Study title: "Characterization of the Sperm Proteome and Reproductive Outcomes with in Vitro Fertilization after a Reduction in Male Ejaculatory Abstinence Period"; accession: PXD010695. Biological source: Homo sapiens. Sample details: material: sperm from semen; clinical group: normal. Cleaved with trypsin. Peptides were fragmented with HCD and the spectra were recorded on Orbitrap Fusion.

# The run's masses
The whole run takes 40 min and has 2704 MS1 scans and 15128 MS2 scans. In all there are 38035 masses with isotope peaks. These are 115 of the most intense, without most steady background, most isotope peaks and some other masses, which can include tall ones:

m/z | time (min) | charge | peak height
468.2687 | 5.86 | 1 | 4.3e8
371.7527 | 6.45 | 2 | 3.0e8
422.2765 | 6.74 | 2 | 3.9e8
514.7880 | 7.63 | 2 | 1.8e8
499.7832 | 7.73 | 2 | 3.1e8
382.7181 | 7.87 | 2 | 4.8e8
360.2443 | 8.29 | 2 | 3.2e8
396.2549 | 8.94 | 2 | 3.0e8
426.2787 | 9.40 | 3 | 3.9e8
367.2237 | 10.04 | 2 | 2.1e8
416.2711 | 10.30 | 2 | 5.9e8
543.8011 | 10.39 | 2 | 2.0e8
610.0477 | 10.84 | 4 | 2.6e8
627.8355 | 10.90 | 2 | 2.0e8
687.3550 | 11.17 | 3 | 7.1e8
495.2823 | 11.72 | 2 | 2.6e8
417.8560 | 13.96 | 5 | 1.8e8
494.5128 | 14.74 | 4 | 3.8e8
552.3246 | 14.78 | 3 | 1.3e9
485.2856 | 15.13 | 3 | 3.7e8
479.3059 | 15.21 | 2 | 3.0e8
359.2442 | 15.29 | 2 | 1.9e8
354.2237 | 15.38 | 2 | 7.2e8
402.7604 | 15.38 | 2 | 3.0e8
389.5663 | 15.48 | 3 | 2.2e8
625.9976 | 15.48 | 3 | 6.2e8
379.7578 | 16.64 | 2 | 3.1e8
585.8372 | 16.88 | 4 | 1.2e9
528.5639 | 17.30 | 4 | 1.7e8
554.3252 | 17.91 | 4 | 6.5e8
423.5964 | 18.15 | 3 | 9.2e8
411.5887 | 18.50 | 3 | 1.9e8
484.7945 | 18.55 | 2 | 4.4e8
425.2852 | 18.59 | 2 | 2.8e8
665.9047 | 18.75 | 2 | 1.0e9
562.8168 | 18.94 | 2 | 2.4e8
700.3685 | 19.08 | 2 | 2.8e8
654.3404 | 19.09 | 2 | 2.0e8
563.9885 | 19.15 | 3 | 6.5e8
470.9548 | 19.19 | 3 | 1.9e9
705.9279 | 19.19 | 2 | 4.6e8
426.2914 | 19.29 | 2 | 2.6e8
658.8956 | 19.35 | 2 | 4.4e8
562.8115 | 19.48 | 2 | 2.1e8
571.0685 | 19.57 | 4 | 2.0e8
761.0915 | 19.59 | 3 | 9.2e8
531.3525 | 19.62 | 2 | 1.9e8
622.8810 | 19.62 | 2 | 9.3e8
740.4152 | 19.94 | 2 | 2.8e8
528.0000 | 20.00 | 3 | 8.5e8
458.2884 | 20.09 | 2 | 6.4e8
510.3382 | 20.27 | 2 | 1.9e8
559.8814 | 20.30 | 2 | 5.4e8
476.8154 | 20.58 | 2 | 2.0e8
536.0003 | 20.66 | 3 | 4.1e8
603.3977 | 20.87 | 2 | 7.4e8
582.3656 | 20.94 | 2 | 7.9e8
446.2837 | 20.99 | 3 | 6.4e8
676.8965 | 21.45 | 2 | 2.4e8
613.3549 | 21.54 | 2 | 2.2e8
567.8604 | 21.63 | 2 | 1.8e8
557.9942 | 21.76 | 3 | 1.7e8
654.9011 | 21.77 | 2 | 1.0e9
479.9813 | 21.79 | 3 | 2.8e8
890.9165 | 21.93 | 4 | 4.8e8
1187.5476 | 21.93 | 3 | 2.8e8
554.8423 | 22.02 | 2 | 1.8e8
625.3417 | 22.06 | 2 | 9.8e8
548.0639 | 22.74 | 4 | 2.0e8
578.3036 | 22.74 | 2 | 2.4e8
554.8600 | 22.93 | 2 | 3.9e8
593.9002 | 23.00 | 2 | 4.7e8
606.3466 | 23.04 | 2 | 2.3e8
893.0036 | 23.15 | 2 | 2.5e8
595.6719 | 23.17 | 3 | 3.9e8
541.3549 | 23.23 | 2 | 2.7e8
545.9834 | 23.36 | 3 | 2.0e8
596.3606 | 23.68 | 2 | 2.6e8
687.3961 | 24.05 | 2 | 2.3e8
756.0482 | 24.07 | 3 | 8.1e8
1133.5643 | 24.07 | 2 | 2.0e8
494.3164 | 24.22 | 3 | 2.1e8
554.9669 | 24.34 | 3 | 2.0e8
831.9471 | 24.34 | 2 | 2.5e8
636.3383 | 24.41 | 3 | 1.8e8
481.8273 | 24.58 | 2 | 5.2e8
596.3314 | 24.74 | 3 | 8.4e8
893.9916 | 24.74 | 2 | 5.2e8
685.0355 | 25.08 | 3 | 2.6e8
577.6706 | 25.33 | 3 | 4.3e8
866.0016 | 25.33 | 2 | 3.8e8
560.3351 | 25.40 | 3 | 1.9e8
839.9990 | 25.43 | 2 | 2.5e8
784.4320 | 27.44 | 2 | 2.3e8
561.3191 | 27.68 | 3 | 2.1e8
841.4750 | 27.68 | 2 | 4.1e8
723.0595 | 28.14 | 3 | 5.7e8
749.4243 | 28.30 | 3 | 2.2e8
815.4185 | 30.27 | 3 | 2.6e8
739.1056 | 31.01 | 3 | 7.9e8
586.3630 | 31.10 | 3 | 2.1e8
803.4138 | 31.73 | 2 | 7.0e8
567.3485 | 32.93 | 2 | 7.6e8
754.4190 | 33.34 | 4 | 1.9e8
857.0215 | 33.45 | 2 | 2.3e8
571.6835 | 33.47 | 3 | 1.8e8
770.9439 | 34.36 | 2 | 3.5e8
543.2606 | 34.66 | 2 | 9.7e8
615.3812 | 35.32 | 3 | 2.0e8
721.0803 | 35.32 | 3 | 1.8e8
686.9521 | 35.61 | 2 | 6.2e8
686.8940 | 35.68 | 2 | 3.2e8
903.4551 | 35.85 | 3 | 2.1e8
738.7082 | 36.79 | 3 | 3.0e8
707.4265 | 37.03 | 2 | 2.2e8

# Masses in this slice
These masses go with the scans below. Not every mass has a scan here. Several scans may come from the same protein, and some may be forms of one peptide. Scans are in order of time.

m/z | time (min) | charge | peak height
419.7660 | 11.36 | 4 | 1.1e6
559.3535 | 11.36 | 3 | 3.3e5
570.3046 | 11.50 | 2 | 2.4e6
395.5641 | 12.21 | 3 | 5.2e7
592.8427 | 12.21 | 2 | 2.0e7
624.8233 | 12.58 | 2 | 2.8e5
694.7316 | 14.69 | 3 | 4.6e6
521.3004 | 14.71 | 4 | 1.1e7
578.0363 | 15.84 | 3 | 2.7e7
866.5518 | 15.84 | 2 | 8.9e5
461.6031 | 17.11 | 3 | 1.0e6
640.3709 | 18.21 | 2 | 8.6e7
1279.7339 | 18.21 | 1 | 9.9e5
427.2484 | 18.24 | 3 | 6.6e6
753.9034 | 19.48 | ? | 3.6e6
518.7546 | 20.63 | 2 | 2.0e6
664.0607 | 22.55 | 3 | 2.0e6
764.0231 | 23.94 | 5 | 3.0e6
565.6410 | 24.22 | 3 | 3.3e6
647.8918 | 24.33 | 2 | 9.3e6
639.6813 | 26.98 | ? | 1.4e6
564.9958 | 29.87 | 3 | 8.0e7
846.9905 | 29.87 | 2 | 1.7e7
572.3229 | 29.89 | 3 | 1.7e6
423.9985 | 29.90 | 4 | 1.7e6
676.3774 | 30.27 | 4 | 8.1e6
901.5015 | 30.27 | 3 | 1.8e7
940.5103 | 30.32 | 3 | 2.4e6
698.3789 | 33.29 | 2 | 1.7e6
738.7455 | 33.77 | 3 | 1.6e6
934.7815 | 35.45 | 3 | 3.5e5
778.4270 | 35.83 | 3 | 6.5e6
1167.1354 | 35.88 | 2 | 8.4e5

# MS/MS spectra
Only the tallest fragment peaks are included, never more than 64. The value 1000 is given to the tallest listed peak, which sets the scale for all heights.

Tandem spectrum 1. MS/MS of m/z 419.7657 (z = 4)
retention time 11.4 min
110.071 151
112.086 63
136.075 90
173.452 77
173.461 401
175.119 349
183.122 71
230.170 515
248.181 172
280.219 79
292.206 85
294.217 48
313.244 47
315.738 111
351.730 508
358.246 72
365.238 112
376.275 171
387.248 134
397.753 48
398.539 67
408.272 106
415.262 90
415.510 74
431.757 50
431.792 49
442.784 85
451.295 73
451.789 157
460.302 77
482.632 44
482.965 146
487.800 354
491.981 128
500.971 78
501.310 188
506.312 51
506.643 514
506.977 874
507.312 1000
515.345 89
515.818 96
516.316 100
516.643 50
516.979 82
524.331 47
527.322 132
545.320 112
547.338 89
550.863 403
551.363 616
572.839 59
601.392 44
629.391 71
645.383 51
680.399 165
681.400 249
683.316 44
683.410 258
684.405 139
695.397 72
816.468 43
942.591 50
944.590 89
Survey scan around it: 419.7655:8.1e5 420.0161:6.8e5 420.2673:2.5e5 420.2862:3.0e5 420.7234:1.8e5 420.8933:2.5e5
Likeliest peptide: (tmt)-K(tmt)DISQNK(tmt)R
Posterior probability: 0.99
Peaks accounted for: intact tag (230.170), b2++ (351.730), y6++ (487.800), y1 (175.119), b7+++ (501.310), b4++ (451.789), b3++ (408.272), b5++ 13C (516.316), b5++ (515.818), p-H2O++++ (415.262), y2-NH3 (515.345), b4-H2O++ (442.784), p-NH3++++ (415.510), y3-NH3 (629.391), imm R-NH3 (112.086), b6++ (572.839), b1++ (294.217)

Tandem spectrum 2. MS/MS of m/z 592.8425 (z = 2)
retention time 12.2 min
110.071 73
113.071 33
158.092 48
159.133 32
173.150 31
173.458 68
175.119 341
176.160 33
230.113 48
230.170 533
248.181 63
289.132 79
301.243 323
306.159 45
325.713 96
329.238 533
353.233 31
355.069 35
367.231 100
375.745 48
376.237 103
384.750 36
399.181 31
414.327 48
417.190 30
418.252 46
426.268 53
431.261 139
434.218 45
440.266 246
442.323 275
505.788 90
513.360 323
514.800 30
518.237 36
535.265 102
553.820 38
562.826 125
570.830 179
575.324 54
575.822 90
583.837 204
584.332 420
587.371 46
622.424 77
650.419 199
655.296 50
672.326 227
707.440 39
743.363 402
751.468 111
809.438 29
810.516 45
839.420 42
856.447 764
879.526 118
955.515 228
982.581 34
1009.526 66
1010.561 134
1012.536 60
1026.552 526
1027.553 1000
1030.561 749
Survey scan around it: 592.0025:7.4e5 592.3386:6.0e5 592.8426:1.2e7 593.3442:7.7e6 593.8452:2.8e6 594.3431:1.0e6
Likeliest peptide: (tmt)-VIAHTQMR
Posterior probability: 0.99
Peaks accounted for: y7 (856.447), intact tag (230.170), b1 (329.238), p-NH3++ (584.332), y6 (743.363), y1 (175.119), a1 (301.243), b3 (513.360), b2 (442.323), b6++ (440.266), y5 (672.326), p-H2O++ (583.837), b4 (650.419), b6-H2O++ (431.261), b7 (1010.561), b6 (879.526), b5 (751.468), b5++ (376.237), y4 (535.265), b5-H2O++ (367.231), b4++ (325.713), b7++ (505.788), y2-NH3 (289.132), a4 (622.424), imm H (110.071), y5-NH3 (655.296), y1-NH3 (158.092), TQ internal (230.113), a2 (414.327), y3 (434.218), y2 (306.159), y7-NH3 (839.420), y4-NH3 (518.237), y3-NH3 (417.190)

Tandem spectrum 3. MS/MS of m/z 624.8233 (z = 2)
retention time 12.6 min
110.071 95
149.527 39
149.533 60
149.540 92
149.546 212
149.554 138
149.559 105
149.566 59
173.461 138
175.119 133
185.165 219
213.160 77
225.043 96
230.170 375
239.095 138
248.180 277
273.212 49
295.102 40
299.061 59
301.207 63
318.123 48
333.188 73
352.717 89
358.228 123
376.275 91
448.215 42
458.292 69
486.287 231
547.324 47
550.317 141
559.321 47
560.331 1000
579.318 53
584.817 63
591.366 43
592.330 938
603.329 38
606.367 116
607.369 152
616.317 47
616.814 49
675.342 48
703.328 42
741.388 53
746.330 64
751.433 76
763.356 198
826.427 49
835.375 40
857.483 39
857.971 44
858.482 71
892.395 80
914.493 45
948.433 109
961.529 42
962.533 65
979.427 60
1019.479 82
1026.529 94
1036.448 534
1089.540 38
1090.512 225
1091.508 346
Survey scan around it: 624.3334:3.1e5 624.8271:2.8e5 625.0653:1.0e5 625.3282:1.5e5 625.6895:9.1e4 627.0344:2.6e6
Likeliest peptide: (tmt)-AGQPPAYC(cam)R
Posterior probability: 0.90
Peaks accounted for: intact tag (230.170), b3 (486.287), y6 (763.356), y1 (175.119), b2 (358.228), y8 (948.433), b6 (751.433), a3 (458.292), y6-NH3 (746.330), b1 (301.207), a1 (273.212), y2-NH3 (318.123), b7 (914.493)

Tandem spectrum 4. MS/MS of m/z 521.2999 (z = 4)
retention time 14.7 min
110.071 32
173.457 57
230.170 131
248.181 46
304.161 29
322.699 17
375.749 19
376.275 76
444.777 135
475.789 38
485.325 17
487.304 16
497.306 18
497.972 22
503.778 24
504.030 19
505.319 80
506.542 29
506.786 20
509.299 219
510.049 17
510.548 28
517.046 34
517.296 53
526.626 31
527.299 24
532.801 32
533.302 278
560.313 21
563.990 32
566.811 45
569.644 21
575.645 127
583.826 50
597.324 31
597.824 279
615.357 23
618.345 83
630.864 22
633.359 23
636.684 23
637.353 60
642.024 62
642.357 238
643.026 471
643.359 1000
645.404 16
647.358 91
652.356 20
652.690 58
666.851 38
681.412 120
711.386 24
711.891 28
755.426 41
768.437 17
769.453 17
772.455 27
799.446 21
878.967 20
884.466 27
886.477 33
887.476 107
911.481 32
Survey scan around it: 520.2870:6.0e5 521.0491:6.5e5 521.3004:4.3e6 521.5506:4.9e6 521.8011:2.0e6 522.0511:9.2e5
Likeliest peptide: (tmt)-YK(tmt)AEDEVQREK(tmt)
Posterior probability: 0.99
Peaks accounted for: b6++ (597.824), b5++ (533.302), y6++ (509.299), y5++ (444.777), intact tag (230.170), b7++ (647.358), y2 (505.319), y1 (376.275), p-NH3++++ 13C (517.296), y7++ (566.811), y9++ (666.851), b4++ (475.789), p-NH3++++ (517.046), y10+++ (563.990), b9+++ (526.626), b8++ 13C (711.891), y4-NH3 (772.455), b8++ (711.386), b10+++ (569.644), b2++ (375.749), y3-NH3++ (322.699), y2-H2O (487.304)

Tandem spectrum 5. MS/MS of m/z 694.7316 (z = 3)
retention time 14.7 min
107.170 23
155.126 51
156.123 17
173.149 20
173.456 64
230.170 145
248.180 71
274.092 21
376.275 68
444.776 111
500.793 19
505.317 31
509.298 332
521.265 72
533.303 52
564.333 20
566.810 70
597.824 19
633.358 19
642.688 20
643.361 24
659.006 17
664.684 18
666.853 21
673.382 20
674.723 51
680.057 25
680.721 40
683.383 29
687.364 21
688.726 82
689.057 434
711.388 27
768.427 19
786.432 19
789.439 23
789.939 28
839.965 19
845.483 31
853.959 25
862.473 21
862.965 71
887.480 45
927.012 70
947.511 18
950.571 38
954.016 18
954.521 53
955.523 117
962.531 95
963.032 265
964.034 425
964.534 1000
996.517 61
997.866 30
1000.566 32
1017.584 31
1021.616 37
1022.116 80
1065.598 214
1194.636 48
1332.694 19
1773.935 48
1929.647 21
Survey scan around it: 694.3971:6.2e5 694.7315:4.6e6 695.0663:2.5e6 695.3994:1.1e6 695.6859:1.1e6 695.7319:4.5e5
Same neutral mass as scan 4, at another charge and at about the same time. Recurring here: scan 4's b6++, b8++, y1, y2, y5++, y6++, y7++ and y9++.
Likeliest peptide: (tmt)-YK(tmt)AEDEVQREK(tmt)
Posterior probability: 0.99
Peaks accounted for: p-NH3+++ (689.057), y6++ (509.298), b5 (1065.598), intact tag (230.170), y5++ (444.776), p-H2O+++ (688.726), y7++ (566.810), y1 (376.275), b5++ (533.303), b6 (1194.636), b4 (950.571), y6-NH3 (1000.566), y2 (505.317), y10++ (845.483), y6 (1017.584), b9++ 13C (789.939), b8++ (711.388), b10++ (853.959), b9++ (789.439), y9++ (666.853), y9 (1332.694), b6++ (597.824)

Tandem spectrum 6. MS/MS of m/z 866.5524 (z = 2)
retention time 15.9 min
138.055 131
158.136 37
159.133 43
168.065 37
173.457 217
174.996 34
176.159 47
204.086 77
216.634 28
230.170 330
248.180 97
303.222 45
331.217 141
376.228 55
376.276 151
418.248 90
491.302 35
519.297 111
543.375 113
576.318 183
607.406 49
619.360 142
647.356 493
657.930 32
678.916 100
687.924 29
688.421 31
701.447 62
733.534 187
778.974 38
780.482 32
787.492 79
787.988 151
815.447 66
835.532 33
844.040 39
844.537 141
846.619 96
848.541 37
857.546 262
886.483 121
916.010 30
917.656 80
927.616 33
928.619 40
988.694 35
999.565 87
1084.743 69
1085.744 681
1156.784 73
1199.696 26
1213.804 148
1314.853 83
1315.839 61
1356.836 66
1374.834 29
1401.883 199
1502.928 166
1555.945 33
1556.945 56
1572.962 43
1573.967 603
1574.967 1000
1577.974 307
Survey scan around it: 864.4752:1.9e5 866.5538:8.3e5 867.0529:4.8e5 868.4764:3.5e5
Likeliest peptide: (tmt)-TSTGAPAAIK(tmt)K(tmt)
Posterior probability: 0.99
Peaks accounted for: y6 (1085.744), b5 (647.356), intact tag (230.170), p-H2O++ (857.546), y10 (1401.883), y2 (733.534), b4 (576.318), y1 (376.276), y8 (1213.804), a5 (619.360), b1 (331.217), b8 (886.483), y6++ (543.375), b3 (519.297), b10++ (678.916), y3 (846.619), b2 (418.248), b9 (999.565), y9 (1314.853), y4 (917.656), y7 (1156.784), b7 (815.447), b10 (1356.836), y10++ (701.447), y8++ (607.406), a1 (303.222), y5 (988.694), a3 (491.302), y9++ (657.930)

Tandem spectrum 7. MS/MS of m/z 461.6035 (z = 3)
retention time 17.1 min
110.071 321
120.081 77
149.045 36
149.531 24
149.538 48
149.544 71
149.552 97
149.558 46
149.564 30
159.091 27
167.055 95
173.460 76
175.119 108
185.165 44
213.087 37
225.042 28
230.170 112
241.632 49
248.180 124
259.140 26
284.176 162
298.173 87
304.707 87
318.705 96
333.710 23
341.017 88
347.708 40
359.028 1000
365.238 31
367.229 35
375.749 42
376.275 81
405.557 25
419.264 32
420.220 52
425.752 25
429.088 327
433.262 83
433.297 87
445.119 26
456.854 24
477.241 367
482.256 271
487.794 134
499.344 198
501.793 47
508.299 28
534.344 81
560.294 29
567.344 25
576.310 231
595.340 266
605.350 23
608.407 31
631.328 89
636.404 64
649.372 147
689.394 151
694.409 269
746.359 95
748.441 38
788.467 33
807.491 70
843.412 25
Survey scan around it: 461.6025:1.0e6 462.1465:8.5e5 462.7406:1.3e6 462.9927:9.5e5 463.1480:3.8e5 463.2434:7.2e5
Likeliest peptide: (tmt)-HDIVLVGGSTR
Posterior probability: 0.50
Next best: (tmt)-HDLVLVGGSTR (0.50)
The sequence fits with Ile and with Leu.
Peaks accounted for, taking the likeliest candidate: y5 (477.241), imm H (110.071), b2 (482.256), b4 (694.409), b3 (595.340), y6 (576.310), y7 (689.394), intact tag (230.170), y1 (175.119), b3++ (298.173), b5 (807.491), y4 (420.220), b2++ (241.632), b4++ (347.708), b1 (367.229), y8 (788.467), y2-NH3 (259.140), a3 (567.344)

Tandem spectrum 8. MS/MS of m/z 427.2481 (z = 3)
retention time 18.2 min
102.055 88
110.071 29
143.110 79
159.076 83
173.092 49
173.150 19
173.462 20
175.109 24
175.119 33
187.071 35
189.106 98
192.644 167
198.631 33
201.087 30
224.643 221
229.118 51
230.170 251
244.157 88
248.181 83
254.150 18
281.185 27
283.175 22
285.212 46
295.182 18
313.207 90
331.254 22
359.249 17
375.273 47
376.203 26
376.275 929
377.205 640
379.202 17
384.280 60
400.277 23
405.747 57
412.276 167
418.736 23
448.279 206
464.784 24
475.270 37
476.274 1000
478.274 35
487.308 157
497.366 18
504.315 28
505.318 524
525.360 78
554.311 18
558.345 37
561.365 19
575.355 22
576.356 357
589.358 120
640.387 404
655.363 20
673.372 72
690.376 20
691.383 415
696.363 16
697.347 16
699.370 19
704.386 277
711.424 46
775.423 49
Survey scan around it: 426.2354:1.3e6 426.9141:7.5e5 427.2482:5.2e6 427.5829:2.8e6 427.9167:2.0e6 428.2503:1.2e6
Likeliest peptide: (tmt)-M(ox)VLDAEK(tmt)
Posterior probability: 0.99
Peaks accounted for: b2 (476.274), y1 (376.275), b1 (377.205), y2 (505.318), y4 (691.383), b4-CH4SO (640.387), y3 (576.356), b4 (704.386), intact tag (230.170), a2 (448.279), b2-CH4SO (412.276), y2-H2O (487.308), b3 (589.358), imm E (102.055), y2-H2O++ (244.157), DA-CO internal (159.076), b3-CH4SO (525.360), y4-H2O (673.372), LD internal (229.118), AE-CO internal (173.092), b5 (775.423), b5-CH4SO (711.424), y3-H2O (558.345), DA internal (187.071), AE internal (201.087), a3 (561.365), y1-NH3 (359.249)

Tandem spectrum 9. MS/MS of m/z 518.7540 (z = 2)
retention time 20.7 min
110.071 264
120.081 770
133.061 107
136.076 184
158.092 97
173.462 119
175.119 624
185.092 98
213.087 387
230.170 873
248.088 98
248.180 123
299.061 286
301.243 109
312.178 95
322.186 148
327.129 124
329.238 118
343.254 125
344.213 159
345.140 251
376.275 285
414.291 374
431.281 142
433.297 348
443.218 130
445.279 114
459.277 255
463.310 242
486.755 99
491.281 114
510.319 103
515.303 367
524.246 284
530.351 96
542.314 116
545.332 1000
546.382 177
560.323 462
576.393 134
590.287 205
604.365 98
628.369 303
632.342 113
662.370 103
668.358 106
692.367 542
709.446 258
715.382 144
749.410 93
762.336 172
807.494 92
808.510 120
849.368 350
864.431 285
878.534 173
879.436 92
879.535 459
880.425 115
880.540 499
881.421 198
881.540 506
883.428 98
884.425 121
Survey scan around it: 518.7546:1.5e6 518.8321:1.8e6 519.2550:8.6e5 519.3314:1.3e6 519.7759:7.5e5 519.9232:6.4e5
Likeliest peptide: (tmt)-LAMM(ox)PDN
Posterior probability: 0.99
Peaks accounted for: b3 (545.332), intact tag (230.170), b4 (692.367), b2 (414.291), b4-CH4SO (628.369), y3 (345.140), b1 (343.254), y3-H2O (327.129), y1 (133.061), p-CH4SO++ (486.755), y2 (248.088)

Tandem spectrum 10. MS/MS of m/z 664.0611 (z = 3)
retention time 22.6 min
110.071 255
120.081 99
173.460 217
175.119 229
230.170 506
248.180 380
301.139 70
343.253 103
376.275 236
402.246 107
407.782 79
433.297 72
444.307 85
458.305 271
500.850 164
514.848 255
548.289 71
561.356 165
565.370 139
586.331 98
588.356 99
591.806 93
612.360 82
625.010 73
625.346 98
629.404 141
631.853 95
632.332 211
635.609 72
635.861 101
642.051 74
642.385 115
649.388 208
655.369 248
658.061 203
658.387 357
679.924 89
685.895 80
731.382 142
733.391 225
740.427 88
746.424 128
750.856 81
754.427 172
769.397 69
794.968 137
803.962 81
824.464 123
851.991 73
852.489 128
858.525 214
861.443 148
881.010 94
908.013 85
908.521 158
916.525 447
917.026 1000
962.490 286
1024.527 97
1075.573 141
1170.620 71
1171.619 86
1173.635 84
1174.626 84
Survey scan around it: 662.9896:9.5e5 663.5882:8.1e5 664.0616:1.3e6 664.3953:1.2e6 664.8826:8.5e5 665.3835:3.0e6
Likeliest peptide: (tmt)-LK(tmt)NTLTQTTENLR
Posterior probability: 0.99
Peaks accounted for: intact tag (230.170), p-NH3+++ (658.387), y8 (962.490), b4++ (458.305), b5++ (514.848), y1 (175.119), y6 (733.391), y5 (632.332), p-H2O+++ (658.061), y7 (861.443), b7++ (629.404), y9 (1075.573), b6++ (565.370), b10++ (794.968), b11++ 13C (852.489), y12++ (824.464), y3 (402.246), b1 (343.253), b8++ (679.924), b3++ (407.782), b11++ (851.991)

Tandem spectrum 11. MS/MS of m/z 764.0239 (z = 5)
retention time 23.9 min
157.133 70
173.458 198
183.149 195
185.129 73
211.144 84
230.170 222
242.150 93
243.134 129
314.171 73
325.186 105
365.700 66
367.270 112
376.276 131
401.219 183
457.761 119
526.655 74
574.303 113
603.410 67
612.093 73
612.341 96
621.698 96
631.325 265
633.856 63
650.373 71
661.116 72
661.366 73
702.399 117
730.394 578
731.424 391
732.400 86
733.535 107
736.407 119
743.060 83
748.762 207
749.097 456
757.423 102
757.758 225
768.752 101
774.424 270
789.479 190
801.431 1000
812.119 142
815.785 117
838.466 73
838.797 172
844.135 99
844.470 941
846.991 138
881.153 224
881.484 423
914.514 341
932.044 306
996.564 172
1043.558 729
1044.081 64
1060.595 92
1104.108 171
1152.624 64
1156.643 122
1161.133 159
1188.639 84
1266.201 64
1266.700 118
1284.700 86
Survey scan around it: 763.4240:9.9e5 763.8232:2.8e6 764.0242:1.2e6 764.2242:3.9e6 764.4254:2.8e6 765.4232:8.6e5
Likeliest peptide: unknown

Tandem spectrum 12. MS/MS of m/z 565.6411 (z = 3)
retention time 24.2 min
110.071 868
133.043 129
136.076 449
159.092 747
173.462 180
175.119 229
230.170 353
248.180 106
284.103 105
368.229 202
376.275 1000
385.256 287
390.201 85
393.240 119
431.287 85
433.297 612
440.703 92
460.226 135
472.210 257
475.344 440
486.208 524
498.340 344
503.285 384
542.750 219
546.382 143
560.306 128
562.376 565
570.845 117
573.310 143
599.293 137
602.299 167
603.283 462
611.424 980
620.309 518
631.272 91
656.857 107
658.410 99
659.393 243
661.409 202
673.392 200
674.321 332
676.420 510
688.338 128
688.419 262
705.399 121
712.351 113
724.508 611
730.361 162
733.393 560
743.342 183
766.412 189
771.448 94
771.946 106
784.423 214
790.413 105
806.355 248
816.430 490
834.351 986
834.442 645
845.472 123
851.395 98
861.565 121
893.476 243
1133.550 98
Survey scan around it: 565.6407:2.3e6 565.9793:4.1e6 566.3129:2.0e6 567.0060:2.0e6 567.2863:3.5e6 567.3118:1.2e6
Likeliest peptide: (tmt)-EEDAC(cam)HLIIPLR
Posterior probability: 0.99
Peaks accounted for: b5 (834.351), y5 (611.424), imm H (110.071), y6 (724.508), b6++ (486.208), b3 (603.283), intact tag (230.170), y4 (498.340), b4 (674.321), y3 (385.256), a5 (806.355), y1 (175.119), b7++ (542.750), y3-NH3 (368.229), b8++ (599.293), imm C(cam) (133.043), y7 (861.565), y7++ (431.287)

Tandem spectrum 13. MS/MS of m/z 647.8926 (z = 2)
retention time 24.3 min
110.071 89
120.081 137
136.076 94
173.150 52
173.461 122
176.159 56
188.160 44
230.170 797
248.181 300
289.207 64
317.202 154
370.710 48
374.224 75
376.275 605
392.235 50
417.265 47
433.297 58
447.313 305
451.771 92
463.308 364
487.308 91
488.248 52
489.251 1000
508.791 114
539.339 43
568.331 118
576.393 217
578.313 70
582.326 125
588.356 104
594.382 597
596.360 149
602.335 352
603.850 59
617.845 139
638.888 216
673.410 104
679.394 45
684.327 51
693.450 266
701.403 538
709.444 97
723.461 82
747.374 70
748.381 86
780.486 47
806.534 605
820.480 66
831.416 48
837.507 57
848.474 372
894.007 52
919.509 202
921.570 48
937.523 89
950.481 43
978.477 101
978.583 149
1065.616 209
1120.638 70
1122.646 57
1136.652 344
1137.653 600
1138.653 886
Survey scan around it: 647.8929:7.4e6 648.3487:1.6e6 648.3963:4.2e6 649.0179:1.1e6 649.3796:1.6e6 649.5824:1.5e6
Likeliest peptide: (tmt)-SGDLVFAK(tmt)
Posterior probability: 0.99
Peaks accounted for: b3 (489.251), intact tag (230.170), y5 (806.534), y1 (376.275), y3 (594.382), b5 (701.403), b6 (848.474), b4 (602.335), y2 (447.313), y4 (693.450), p-H2O++ (638.888), b7 (919.509), b1 (317.202), y7 (978.583), imm F (120.081), a5 (673.410), b2 (374.224), a6 (820.480), a1 (289.207)

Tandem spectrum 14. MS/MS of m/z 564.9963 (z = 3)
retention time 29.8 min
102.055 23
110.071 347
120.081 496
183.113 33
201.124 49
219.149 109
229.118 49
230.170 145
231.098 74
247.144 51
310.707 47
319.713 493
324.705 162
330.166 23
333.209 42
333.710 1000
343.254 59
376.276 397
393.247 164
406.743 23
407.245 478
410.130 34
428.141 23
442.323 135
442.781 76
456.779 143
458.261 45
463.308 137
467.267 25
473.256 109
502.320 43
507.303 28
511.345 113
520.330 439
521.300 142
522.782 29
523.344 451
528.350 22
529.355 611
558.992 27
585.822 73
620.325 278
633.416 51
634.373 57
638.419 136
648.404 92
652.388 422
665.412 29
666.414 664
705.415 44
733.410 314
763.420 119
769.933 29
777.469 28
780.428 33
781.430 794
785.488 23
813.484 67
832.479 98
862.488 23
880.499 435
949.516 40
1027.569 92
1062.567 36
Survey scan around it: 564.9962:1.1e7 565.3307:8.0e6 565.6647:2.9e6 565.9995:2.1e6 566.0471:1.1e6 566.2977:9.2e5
Likeliest peptide: (tmt)-LVSHFVEEFK(tmt)
Posterior probability: 0.99
Peaks accounted for: b4++ (333.710), y4 (781.430), b4 (666.414), b3 (529.355), imm F (120.081), b5++ (407.245), y2 (523.344), y5 (880.499), y3 (652.388), y1 (376.276), imm H (110.071), b4-H2O++ (324.705), intact tag (230.170), b6++ (456.779), b7++ (521.300), a4 (638.419), b2 (442.323), y4-H2O (763.420), b3-H2O (511.345), FV-CO internal (219.149), b4-H2O (648.404), y6 (1027.569), b8++ (585.822), b5 (813.484), b1 (343.254), y3-H2O (634.373), FV internal (247.144), VE-CO internal (201.124), VE internal (229.118), p-H2O+++ (558.992), a5 (785.488), imm E (102.055), y5-H2O (862.488)

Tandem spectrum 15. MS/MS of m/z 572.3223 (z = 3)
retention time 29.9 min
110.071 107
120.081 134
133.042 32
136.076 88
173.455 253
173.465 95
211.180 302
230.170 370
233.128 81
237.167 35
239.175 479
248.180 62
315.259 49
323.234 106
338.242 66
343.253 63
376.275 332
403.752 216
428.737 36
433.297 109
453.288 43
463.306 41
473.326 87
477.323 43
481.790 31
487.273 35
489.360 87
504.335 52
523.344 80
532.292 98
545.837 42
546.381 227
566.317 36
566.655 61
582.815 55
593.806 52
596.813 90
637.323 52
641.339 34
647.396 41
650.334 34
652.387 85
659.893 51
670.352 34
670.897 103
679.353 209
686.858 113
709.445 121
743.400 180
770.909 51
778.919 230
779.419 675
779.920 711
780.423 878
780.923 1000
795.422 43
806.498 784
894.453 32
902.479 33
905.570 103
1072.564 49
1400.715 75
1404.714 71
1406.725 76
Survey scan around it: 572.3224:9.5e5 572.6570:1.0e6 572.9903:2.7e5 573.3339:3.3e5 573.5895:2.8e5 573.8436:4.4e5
Likeliest peptide: (tmt)-LVSHFVEEFK(tmt) with a sodium ion in place of a proton (+21.982 Da) (unlocalised)
Posterior probability: 0.40
Peaks accounted for: intact tag (230.170), y1 (376.275), imm F (120.081), y9++ (686.858), imm H (110.071), b7++ (532.292), b8++ (596.813), y3 (652.387), y2 (523.344), b1 (343.253), p-H2O+++ 13C (566.655), y7++ (593.806), y8++ (637.323), a1 (315.259), p-H2O+++ (566.317), b9++ (670.352), y5 (902.479)

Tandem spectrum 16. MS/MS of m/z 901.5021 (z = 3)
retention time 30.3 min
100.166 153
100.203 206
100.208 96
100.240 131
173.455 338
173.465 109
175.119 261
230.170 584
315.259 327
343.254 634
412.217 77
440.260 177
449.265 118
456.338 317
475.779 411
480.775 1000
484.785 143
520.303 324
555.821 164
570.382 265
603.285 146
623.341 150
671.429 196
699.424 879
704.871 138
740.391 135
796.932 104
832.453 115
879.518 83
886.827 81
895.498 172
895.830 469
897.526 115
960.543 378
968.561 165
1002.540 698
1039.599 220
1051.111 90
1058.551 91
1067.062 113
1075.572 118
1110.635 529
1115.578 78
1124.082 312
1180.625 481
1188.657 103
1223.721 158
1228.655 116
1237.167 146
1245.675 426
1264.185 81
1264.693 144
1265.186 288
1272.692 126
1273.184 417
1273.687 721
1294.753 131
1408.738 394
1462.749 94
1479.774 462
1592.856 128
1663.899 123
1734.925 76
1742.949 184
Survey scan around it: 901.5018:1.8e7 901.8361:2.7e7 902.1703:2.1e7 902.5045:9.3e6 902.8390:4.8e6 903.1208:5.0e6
Likeliest peptide: (tmt)-IINEPTAAAIAYGLDK(tmt)GGQGER
Posterior probability: 0.99
Peaks accounted for: y7++ (480.775), b4 (699.424), y18++ (1002.540), b1 (343.254), intact tag (230.170), b9 (1110.635), y21++ (1180.625), p-NH3+++ (895.830), y12 (1479.774), y10 (1245.675), y11 (1408.738), y7 (960.543), a1 (315.259), b2 (456.338), y20++ (1124.082), b21++ 13C (1265.186), b3 (570.382), y1 (175.119), b8 (1039.599), a4 (671.429), b15 (1742.949), p-H2O+++ (895.498), b7 (968.561), b10 (1223.721), y10++ (623.341), y6 (603.285), b21++ (1264.693), y11++ (704.871), y12++ (740.391), b11 (1294.753), y13 (1592.856), y14 (1663.899), y8 (1075.572), y10-NH3 (1228.655), y14++ (832.453), b6 (897.526), y19++ (1067.062), y13++ (796.932), y9 (1188.657), y12-NH3 (1462.749), y8-NH3 (1058.551), b6-H2O (879.518), y20-NH3++ (1115.578), PTAAA internal (412.217), y15 (1734.925)

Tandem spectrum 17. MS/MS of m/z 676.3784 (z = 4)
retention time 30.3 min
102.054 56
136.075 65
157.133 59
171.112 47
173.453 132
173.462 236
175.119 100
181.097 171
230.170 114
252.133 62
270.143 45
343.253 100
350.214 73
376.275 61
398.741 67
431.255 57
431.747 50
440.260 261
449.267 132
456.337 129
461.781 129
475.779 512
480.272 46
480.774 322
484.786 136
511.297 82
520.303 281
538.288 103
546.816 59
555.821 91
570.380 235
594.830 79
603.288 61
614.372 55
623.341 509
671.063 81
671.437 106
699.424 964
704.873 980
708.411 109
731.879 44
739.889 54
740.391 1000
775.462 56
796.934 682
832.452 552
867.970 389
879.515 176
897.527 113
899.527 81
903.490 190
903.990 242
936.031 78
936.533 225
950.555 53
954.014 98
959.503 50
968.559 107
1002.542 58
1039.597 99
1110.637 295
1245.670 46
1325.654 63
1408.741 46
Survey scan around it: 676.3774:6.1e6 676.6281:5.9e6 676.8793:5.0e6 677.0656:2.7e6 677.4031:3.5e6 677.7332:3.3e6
Same neutral mass as scan 16, in a different charge state and at about the same time. Recurring here: scan 16's y10, y10++, y11, y11++, y12++, y13++, y14++ and y18++.
Likeliest peptide: (tmt)-IINEPTAAAIAYGLDK(tmt)GGQGER
Posterior probability: 0.99
Peaks accounted for: y12++ (740.391), y11++ (704.873), b4 (699.424), y13++ (796.934), y14++ (832.452), y10++ (623.341), y15++ (867.970), y7++ (480.774), b9 (1110.637), y16++ 13C (903.990), b3 (570.380), y16++ (903.490), b6-H2O (879.515), y3++ (181.097), b2 (456.337), intact tag (230.170), b6 (897.527), b7 (968.559), y8++ (538.288), b1 (343.253), y1 (175.119), b8 (1039.597), y17++ (954.014), y9++ (594.830), imm Y (136.075), PTA-H2O internal (252.133), y6 (603.288), y18++ (1002.542), imm E (102.054), b7-H2O (950.555), GL internal (171.112), y10 (1245.670), y11 (1408.741), PTA internal (270.143), y12-NH3++ (731.879)

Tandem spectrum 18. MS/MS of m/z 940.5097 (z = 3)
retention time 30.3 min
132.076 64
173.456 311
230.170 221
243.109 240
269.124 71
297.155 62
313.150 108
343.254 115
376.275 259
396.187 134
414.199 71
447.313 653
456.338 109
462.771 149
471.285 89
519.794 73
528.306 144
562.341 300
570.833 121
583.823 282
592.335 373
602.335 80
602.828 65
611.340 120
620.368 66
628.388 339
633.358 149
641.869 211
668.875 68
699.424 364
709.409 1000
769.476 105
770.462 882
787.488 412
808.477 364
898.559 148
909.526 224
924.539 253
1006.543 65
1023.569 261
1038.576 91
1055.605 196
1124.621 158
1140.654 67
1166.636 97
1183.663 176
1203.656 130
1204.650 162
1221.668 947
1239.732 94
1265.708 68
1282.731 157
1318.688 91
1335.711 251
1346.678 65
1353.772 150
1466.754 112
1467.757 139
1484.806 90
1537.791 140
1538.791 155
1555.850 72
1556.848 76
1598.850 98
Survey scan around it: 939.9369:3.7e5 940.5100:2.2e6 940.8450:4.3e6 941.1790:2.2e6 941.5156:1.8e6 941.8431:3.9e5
Likeliest peptide: LIGDAAK(tmt)NQVAM(ox)NPQNTVFDAK(tmt)
Posterior probability: 0.75
Next best: LIGDAAK(tmt)NQVAMNP(ox)QNTVFDAK(tmt) (0.15)
Positional isomers that this scan does not fully resolve.
Peaks accounted for, taking the likeliest candidate: y4 (709.409), y2 (447.313), y5 (808.477), y3 (562.341), y7 (1023.569), y1 (376.275), y6 (909.526), intact tag (230.170), b7 (898.559), b9++ (570.833), y17-H2O++ (1166.636), b10 (1239.732), b9 (1140.654), b10++ (620.368)

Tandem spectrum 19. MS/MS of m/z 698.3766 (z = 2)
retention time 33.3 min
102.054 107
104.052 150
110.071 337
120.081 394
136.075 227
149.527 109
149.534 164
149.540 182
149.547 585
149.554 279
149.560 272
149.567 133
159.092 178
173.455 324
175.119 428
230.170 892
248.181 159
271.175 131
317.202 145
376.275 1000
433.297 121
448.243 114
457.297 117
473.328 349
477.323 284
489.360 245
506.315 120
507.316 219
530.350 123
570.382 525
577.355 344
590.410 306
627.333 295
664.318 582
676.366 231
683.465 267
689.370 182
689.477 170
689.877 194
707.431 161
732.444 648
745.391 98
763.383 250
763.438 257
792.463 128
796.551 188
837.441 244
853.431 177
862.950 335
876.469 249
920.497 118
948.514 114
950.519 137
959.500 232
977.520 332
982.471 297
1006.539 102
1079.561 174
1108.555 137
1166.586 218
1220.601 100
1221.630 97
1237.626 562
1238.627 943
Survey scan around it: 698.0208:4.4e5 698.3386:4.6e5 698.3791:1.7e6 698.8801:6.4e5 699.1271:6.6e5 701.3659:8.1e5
Likeliest peptide: (tmt)-SMTDVLTMLR
Posterior probability: 0.90
Peaks accounted for: intact tag (230.170), y6 (732.444), b4 (664.318), y1 (175.119), b7 (977.520), b5 (763.383), b6 (876.469), b7-H2O (959.500), p-H2O++ 13C (689.877), p-H2O++ (689.370), y9 (1079.561), imm M (104.052), b1 (317.202), b8 (1108.555), y2-NH3 (271.175), b2 (448.243), y8 (948.514), b9 (1221.630)

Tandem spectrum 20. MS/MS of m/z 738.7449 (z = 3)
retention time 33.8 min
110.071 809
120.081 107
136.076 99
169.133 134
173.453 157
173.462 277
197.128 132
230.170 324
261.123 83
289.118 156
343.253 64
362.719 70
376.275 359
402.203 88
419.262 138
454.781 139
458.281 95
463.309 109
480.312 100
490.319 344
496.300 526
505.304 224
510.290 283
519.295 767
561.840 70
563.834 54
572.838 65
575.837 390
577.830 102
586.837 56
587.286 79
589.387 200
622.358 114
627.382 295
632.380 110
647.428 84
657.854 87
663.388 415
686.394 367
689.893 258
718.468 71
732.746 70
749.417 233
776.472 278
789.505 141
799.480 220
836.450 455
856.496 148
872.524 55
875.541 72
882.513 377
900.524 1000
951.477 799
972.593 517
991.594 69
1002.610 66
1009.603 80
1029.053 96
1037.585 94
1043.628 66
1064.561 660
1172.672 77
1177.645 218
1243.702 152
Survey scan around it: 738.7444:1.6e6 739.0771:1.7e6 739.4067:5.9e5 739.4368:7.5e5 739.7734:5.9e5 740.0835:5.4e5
Likeliest peptide: (tmt)-LDIDLTHLIDSC(cam)VNK(tmt)
Posterior probability: 0.99
Peaks accounted for: b6 (900.524), imm H (110.071), y6 (951.477), b7++ (519.295), y7 (1064.561), y5 (836.450), b8++ (575.837), b6-H2O (882.513), b4 (686.394), y1 (376.275), y2 (490.319), intact tag (230.170), b7-H2O++ (510.290), b10++ (689.893), y4 (749.417), b5 (799.480), y8 (1177.645), y3 (589.387), b9++ (632.380), b2 (458.281), b7 (1037.585), y9++ (657.854), p-H2O+++ (732.746), b1 (343.253), a6 (872.524)
Further peaks fit a co-eluting peptide: (tmt)-IHFPLATYAPVISAEK(tmt), 3+, precursor 739.10. Ions: b2 (480.312), b3 (627.382), y4 (663.388), y5 (776.472), y6 (875.541), y7 (972.593), b7 (1009.603), y8 (1043.628), b8 (1172.672), b9 (1243.702)

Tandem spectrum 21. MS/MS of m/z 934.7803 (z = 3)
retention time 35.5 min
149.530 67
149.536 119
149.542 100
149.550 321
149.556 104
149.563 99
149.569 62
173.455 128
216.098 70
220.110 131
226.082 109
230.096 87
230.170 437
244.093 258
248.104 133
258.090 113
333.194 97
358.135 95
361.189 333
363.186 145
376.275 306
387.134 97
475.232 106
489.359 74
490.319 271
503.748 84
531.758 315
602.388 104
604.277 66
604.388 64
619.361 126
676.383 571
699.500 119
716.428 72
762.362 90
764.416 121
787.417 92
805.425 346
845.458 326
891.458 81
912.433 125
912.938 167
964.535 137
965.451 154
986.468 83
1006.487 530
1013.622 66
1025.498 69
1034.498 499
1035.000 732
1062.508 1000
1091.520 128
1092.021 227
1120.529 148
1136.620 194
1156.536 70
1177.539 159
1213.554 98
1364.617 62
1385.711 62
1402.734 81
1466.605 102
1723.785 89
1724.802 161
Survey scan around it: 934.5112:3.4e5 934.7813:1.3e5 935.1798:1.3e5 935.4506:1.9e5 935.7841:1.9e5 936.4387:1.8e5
Likeliest peptide: no peptide assigned

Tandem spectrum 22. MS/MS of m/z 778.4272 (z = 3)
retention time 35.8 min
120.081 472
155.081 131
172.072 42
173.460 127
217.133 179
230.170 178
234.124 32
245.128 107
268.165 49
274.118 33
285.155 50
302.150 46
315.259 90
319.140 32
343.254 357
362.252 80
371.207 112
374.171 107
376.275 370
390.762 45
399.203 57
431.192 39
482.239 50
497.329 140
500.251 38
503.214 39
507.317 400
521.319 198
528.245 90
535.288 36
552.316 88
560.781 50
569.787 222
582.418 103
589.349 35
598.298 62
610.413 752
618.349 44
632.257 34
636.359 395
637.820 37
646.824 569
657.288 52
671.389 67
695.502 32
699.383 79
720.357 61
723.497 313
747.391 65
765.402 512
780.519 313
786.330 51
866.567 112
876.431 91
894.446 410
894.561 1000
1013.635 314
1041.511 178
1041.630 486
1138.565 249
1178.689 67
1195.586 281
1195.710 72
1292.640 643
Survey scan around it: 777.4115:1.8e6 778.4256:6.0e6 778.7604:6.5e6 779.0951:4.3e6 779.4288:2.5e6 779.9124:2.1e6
Likeliest peptide: (tmt)-LPGLLGNFPGPFEEEMK(tmt)
Posterior probability: 0.99
Peaks accounted for: b7 (894.561), b4 (610.413), y9 (1292.640), y9++ (646.824), y4 (765.402), b8 (1041.630), imm F (120.081), y5 (894.446), y2 (507.317), y3 (636.359), y1 (376.275), b1 (343.254), a8 (1013.635), b5 (723.497), b6 (780.519), y8 (1195.586), y7 (1138.565), y7++ (569.787), FP-CO internal (217.133), y6 (1041.511), intact tag (230.170), b3 (497.329), PG internal (155.081), a7 (866.567), FP internal (245.128), PFE internal (374.171), a4 (582.418), y5-H2O (876.431), a1 (315.259), PGPFE internal (528.245), PGLLGN internal (552.316), b10 (1195.710), y4-H2O (747.391), y8++ (598.298), y10++ (720.357), FPGP internal (399.203), PGPFEE internal (657.288), LGN internal (285.155), y7-H2O++ (560.781), PGL internal (268.165), FPG internal (302.150), y3-H2O (618.349), GN internal (172.072), PFEE internal (503.214), GPFE internal (431.192), y9-H2O++ (637.820), PFEEE internal (632.257), GNF internal (319.140), a5 (695.502)

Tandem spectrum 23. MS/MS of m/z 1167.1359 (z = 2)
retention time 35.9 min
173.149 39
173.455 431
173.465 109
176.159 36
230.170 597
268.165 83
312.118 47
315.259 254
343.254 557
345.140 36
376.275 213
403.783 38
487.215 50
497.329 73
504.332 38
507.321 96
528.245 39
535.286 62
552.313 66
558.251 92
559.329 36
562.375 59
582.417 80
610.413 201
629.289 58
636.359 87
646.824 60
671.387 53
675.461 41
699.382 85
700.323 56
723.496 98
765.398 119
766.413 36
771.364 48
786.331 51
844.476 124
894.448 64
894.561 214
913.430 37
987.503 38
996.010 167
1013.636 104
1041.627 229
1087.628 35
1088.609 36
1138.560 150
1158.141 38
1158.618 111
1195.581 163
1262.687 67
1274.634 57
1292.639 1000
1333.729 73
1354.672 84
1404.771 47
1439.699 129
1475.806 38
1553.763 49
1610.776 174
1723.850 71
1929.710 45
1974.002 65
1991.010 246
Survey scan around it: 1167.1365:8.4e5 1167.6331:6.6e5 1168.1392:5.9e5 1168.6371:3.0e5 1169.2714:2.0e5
Same neutral mass as scan 22, in a different charge state and at about the same time. The peaks in common include scan 22's y2, y3, y4, y5, y7, y8, y9 and y9++.
Likeliest peptide: (tmt)-LPGLLGNFPGPFEEEMK(tmt)
Posterior probability: 0.99
Peaks accounted for: y9 (1292.639), intact tag (230.170), b1 (343.254), a1 (315.259), y16 (1991.010), b8 (1041.627), b7 (894.561), y1 (376.275), b4 (610.413), y12 (1610.776), y16++ (996.010), y8 (1195.581), y7 (1138.560), y10 (1439.699), y4 (765.398), p-NH3++ (1158.618), a8 (1013.636), b5 (723.496), y2 (507.321), y3 (636.359), PGL internal (268.165), a4 (582.417), b3 (497.329), y13 (1723.850), PGLLGN internal (552.313), y16-NH3 (1974.002), y5 (894.448), y9++ (646.824), y9-H2O (1274.634), y11 (1553.763), PGPFE internal (528.245), p-H2O++ (1158.141), y16-NH3++ (987.503)

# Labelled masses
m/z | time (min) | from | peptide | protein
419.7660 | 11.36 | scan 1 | (tmt)-K(tmt)DISQNK(tmt)R | HSPA1L (or a close relative)
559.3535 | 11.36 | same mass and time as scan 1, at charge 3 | (tmt)-K(tmt)DISQNK(tmt)R | HSPA1L (or a close relative)
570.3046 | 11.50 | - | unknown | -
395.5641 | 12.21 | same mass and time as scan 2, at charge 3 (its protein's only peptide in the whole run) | (tmt)-VIAHTQMR | RPL3 (rests on one peptide)
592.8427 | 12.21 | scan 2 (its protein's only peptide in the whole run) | (tmt)-VIAHTQMR | RPL3 (rests on one peptide)
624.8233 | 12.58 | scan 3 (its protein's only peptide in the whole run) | (tmt)-AGQPPAYC(cam)R | HELZ2 (rests on one peptide)
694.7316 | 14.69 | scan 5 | (tmt)-YK(tmt)AEDEVQREK(tmt) | HSPA1L
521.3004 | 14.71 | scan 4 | (tmt)-YK(tmt)AEDEVQREK(tmt) | HSPA1L
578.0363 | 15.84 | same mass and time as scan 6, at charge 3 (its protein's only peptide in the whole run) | (tmt)-TSTGAPAAIK(tmt)K(tmt) | CAPG (rests on one peptide)
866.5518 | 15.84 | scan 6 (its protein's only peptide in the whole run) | (tmt)-TSTGAPAAIK(tmt)K(tmt) | CAPG (rests on one peptide)
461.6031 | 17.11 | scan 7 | (tmt)-HDIVLVGGSTR (I or L uncertain) | HSPA1L (or a close relative)
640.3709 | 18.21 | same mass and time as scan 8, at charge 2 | (tmt)-M(ox)VLDAEK(tmt) | HSPA1L
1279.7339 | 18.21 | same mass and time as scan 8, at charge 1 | (tmt)-M(ox)VLDAEK(tmt) | HSPA1L
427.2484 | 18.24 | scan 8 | (tmt)-M(ox)VLDAEK(tmt) | HSPA1L
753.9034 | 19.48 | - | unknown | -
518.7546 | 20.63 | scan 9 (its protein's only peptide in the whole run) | (tmt)-LAMM(ox)PDN | SYNGR4 (rests on one peptide)
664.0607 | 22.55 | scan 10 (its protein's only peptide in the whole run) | (tmt)-LK(tmt)NTLTQTTENLR | DSP (rests on one peptide)
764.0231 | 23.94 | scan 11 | unknown | -
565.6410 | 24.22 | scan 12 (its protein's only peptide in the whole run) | (tmt)-EEDAC(cam)HLIIPLR | TBC1D9B (rests on one peptide)
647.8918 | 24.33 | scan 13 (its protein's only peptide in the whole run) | (tmt)-SGDLVFAK(tmt) | HDGFL1 (rests on one peptide)
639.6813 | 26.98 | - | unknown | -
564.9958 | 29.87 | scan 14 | (tmt)-LVSHFVEEFK(tmt) | HSPA1L
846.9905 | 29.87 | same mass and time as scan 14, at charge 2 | (tmt)-LVSHFVEEFK(tmt) | HSPA1L
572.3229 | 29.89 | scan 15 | (tmt)-LVSHFVEEFK(tmt), carrying a sodium ion in place of a proton (+21.982 Da) at an undetermined site (only a guess) | HSPA1L, if the peptide is right
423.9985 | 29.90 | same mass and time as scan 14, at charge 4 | (tmt)-LVSHFVEEFK(tmt) | HSPA1L
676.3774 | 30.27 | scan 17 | (tmt)-IINEPTAAAIAYGLDK(tmt)GGQGER | HSPA1L
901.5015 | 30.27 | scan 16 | (tmt)-IINEPTAAAIAYGLDK(tmt)GGQGER | HSPA1L
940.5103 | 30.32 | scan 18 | LIGDAAK(tmt)NQVAM(ox)NPQNTVFDAK(tmt) (site uncertain) | HSPA1L
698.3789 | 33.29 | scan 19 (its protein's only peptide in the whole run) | (tmt)-SMTDVLTMLR | KIAA1217 (rests on one peptide)
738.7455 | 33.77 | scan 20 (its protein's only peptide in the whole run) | (tmt)-LDIDLTHLIDSC(cam)VNK(tmt) | DIAPH2 (rests on one peptide)
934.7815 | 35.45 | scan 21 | unknown | -
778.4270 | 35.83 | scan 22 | (tmt)-LPGLLGNFPGPFEEEMK(tmt) | ASAH1
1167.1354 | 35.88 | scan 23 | (tmt)-LPGLLGNFPGPFEEEMK(tmt) | ASAH1

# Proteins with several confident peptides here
- Scans 1, 4, 5, 7, 8, 14, 16, 17 and 18: 7 peptides of Heat shock 70 kDa protein 1-like (HSPA1L, P34931). These scans cover residues 52-73, 174-195, 239-248, 253-260, 334-344 and 520-537 of its 641 residues. 2 of the peptides could also come from a close relative. Scan 15 may belong here too.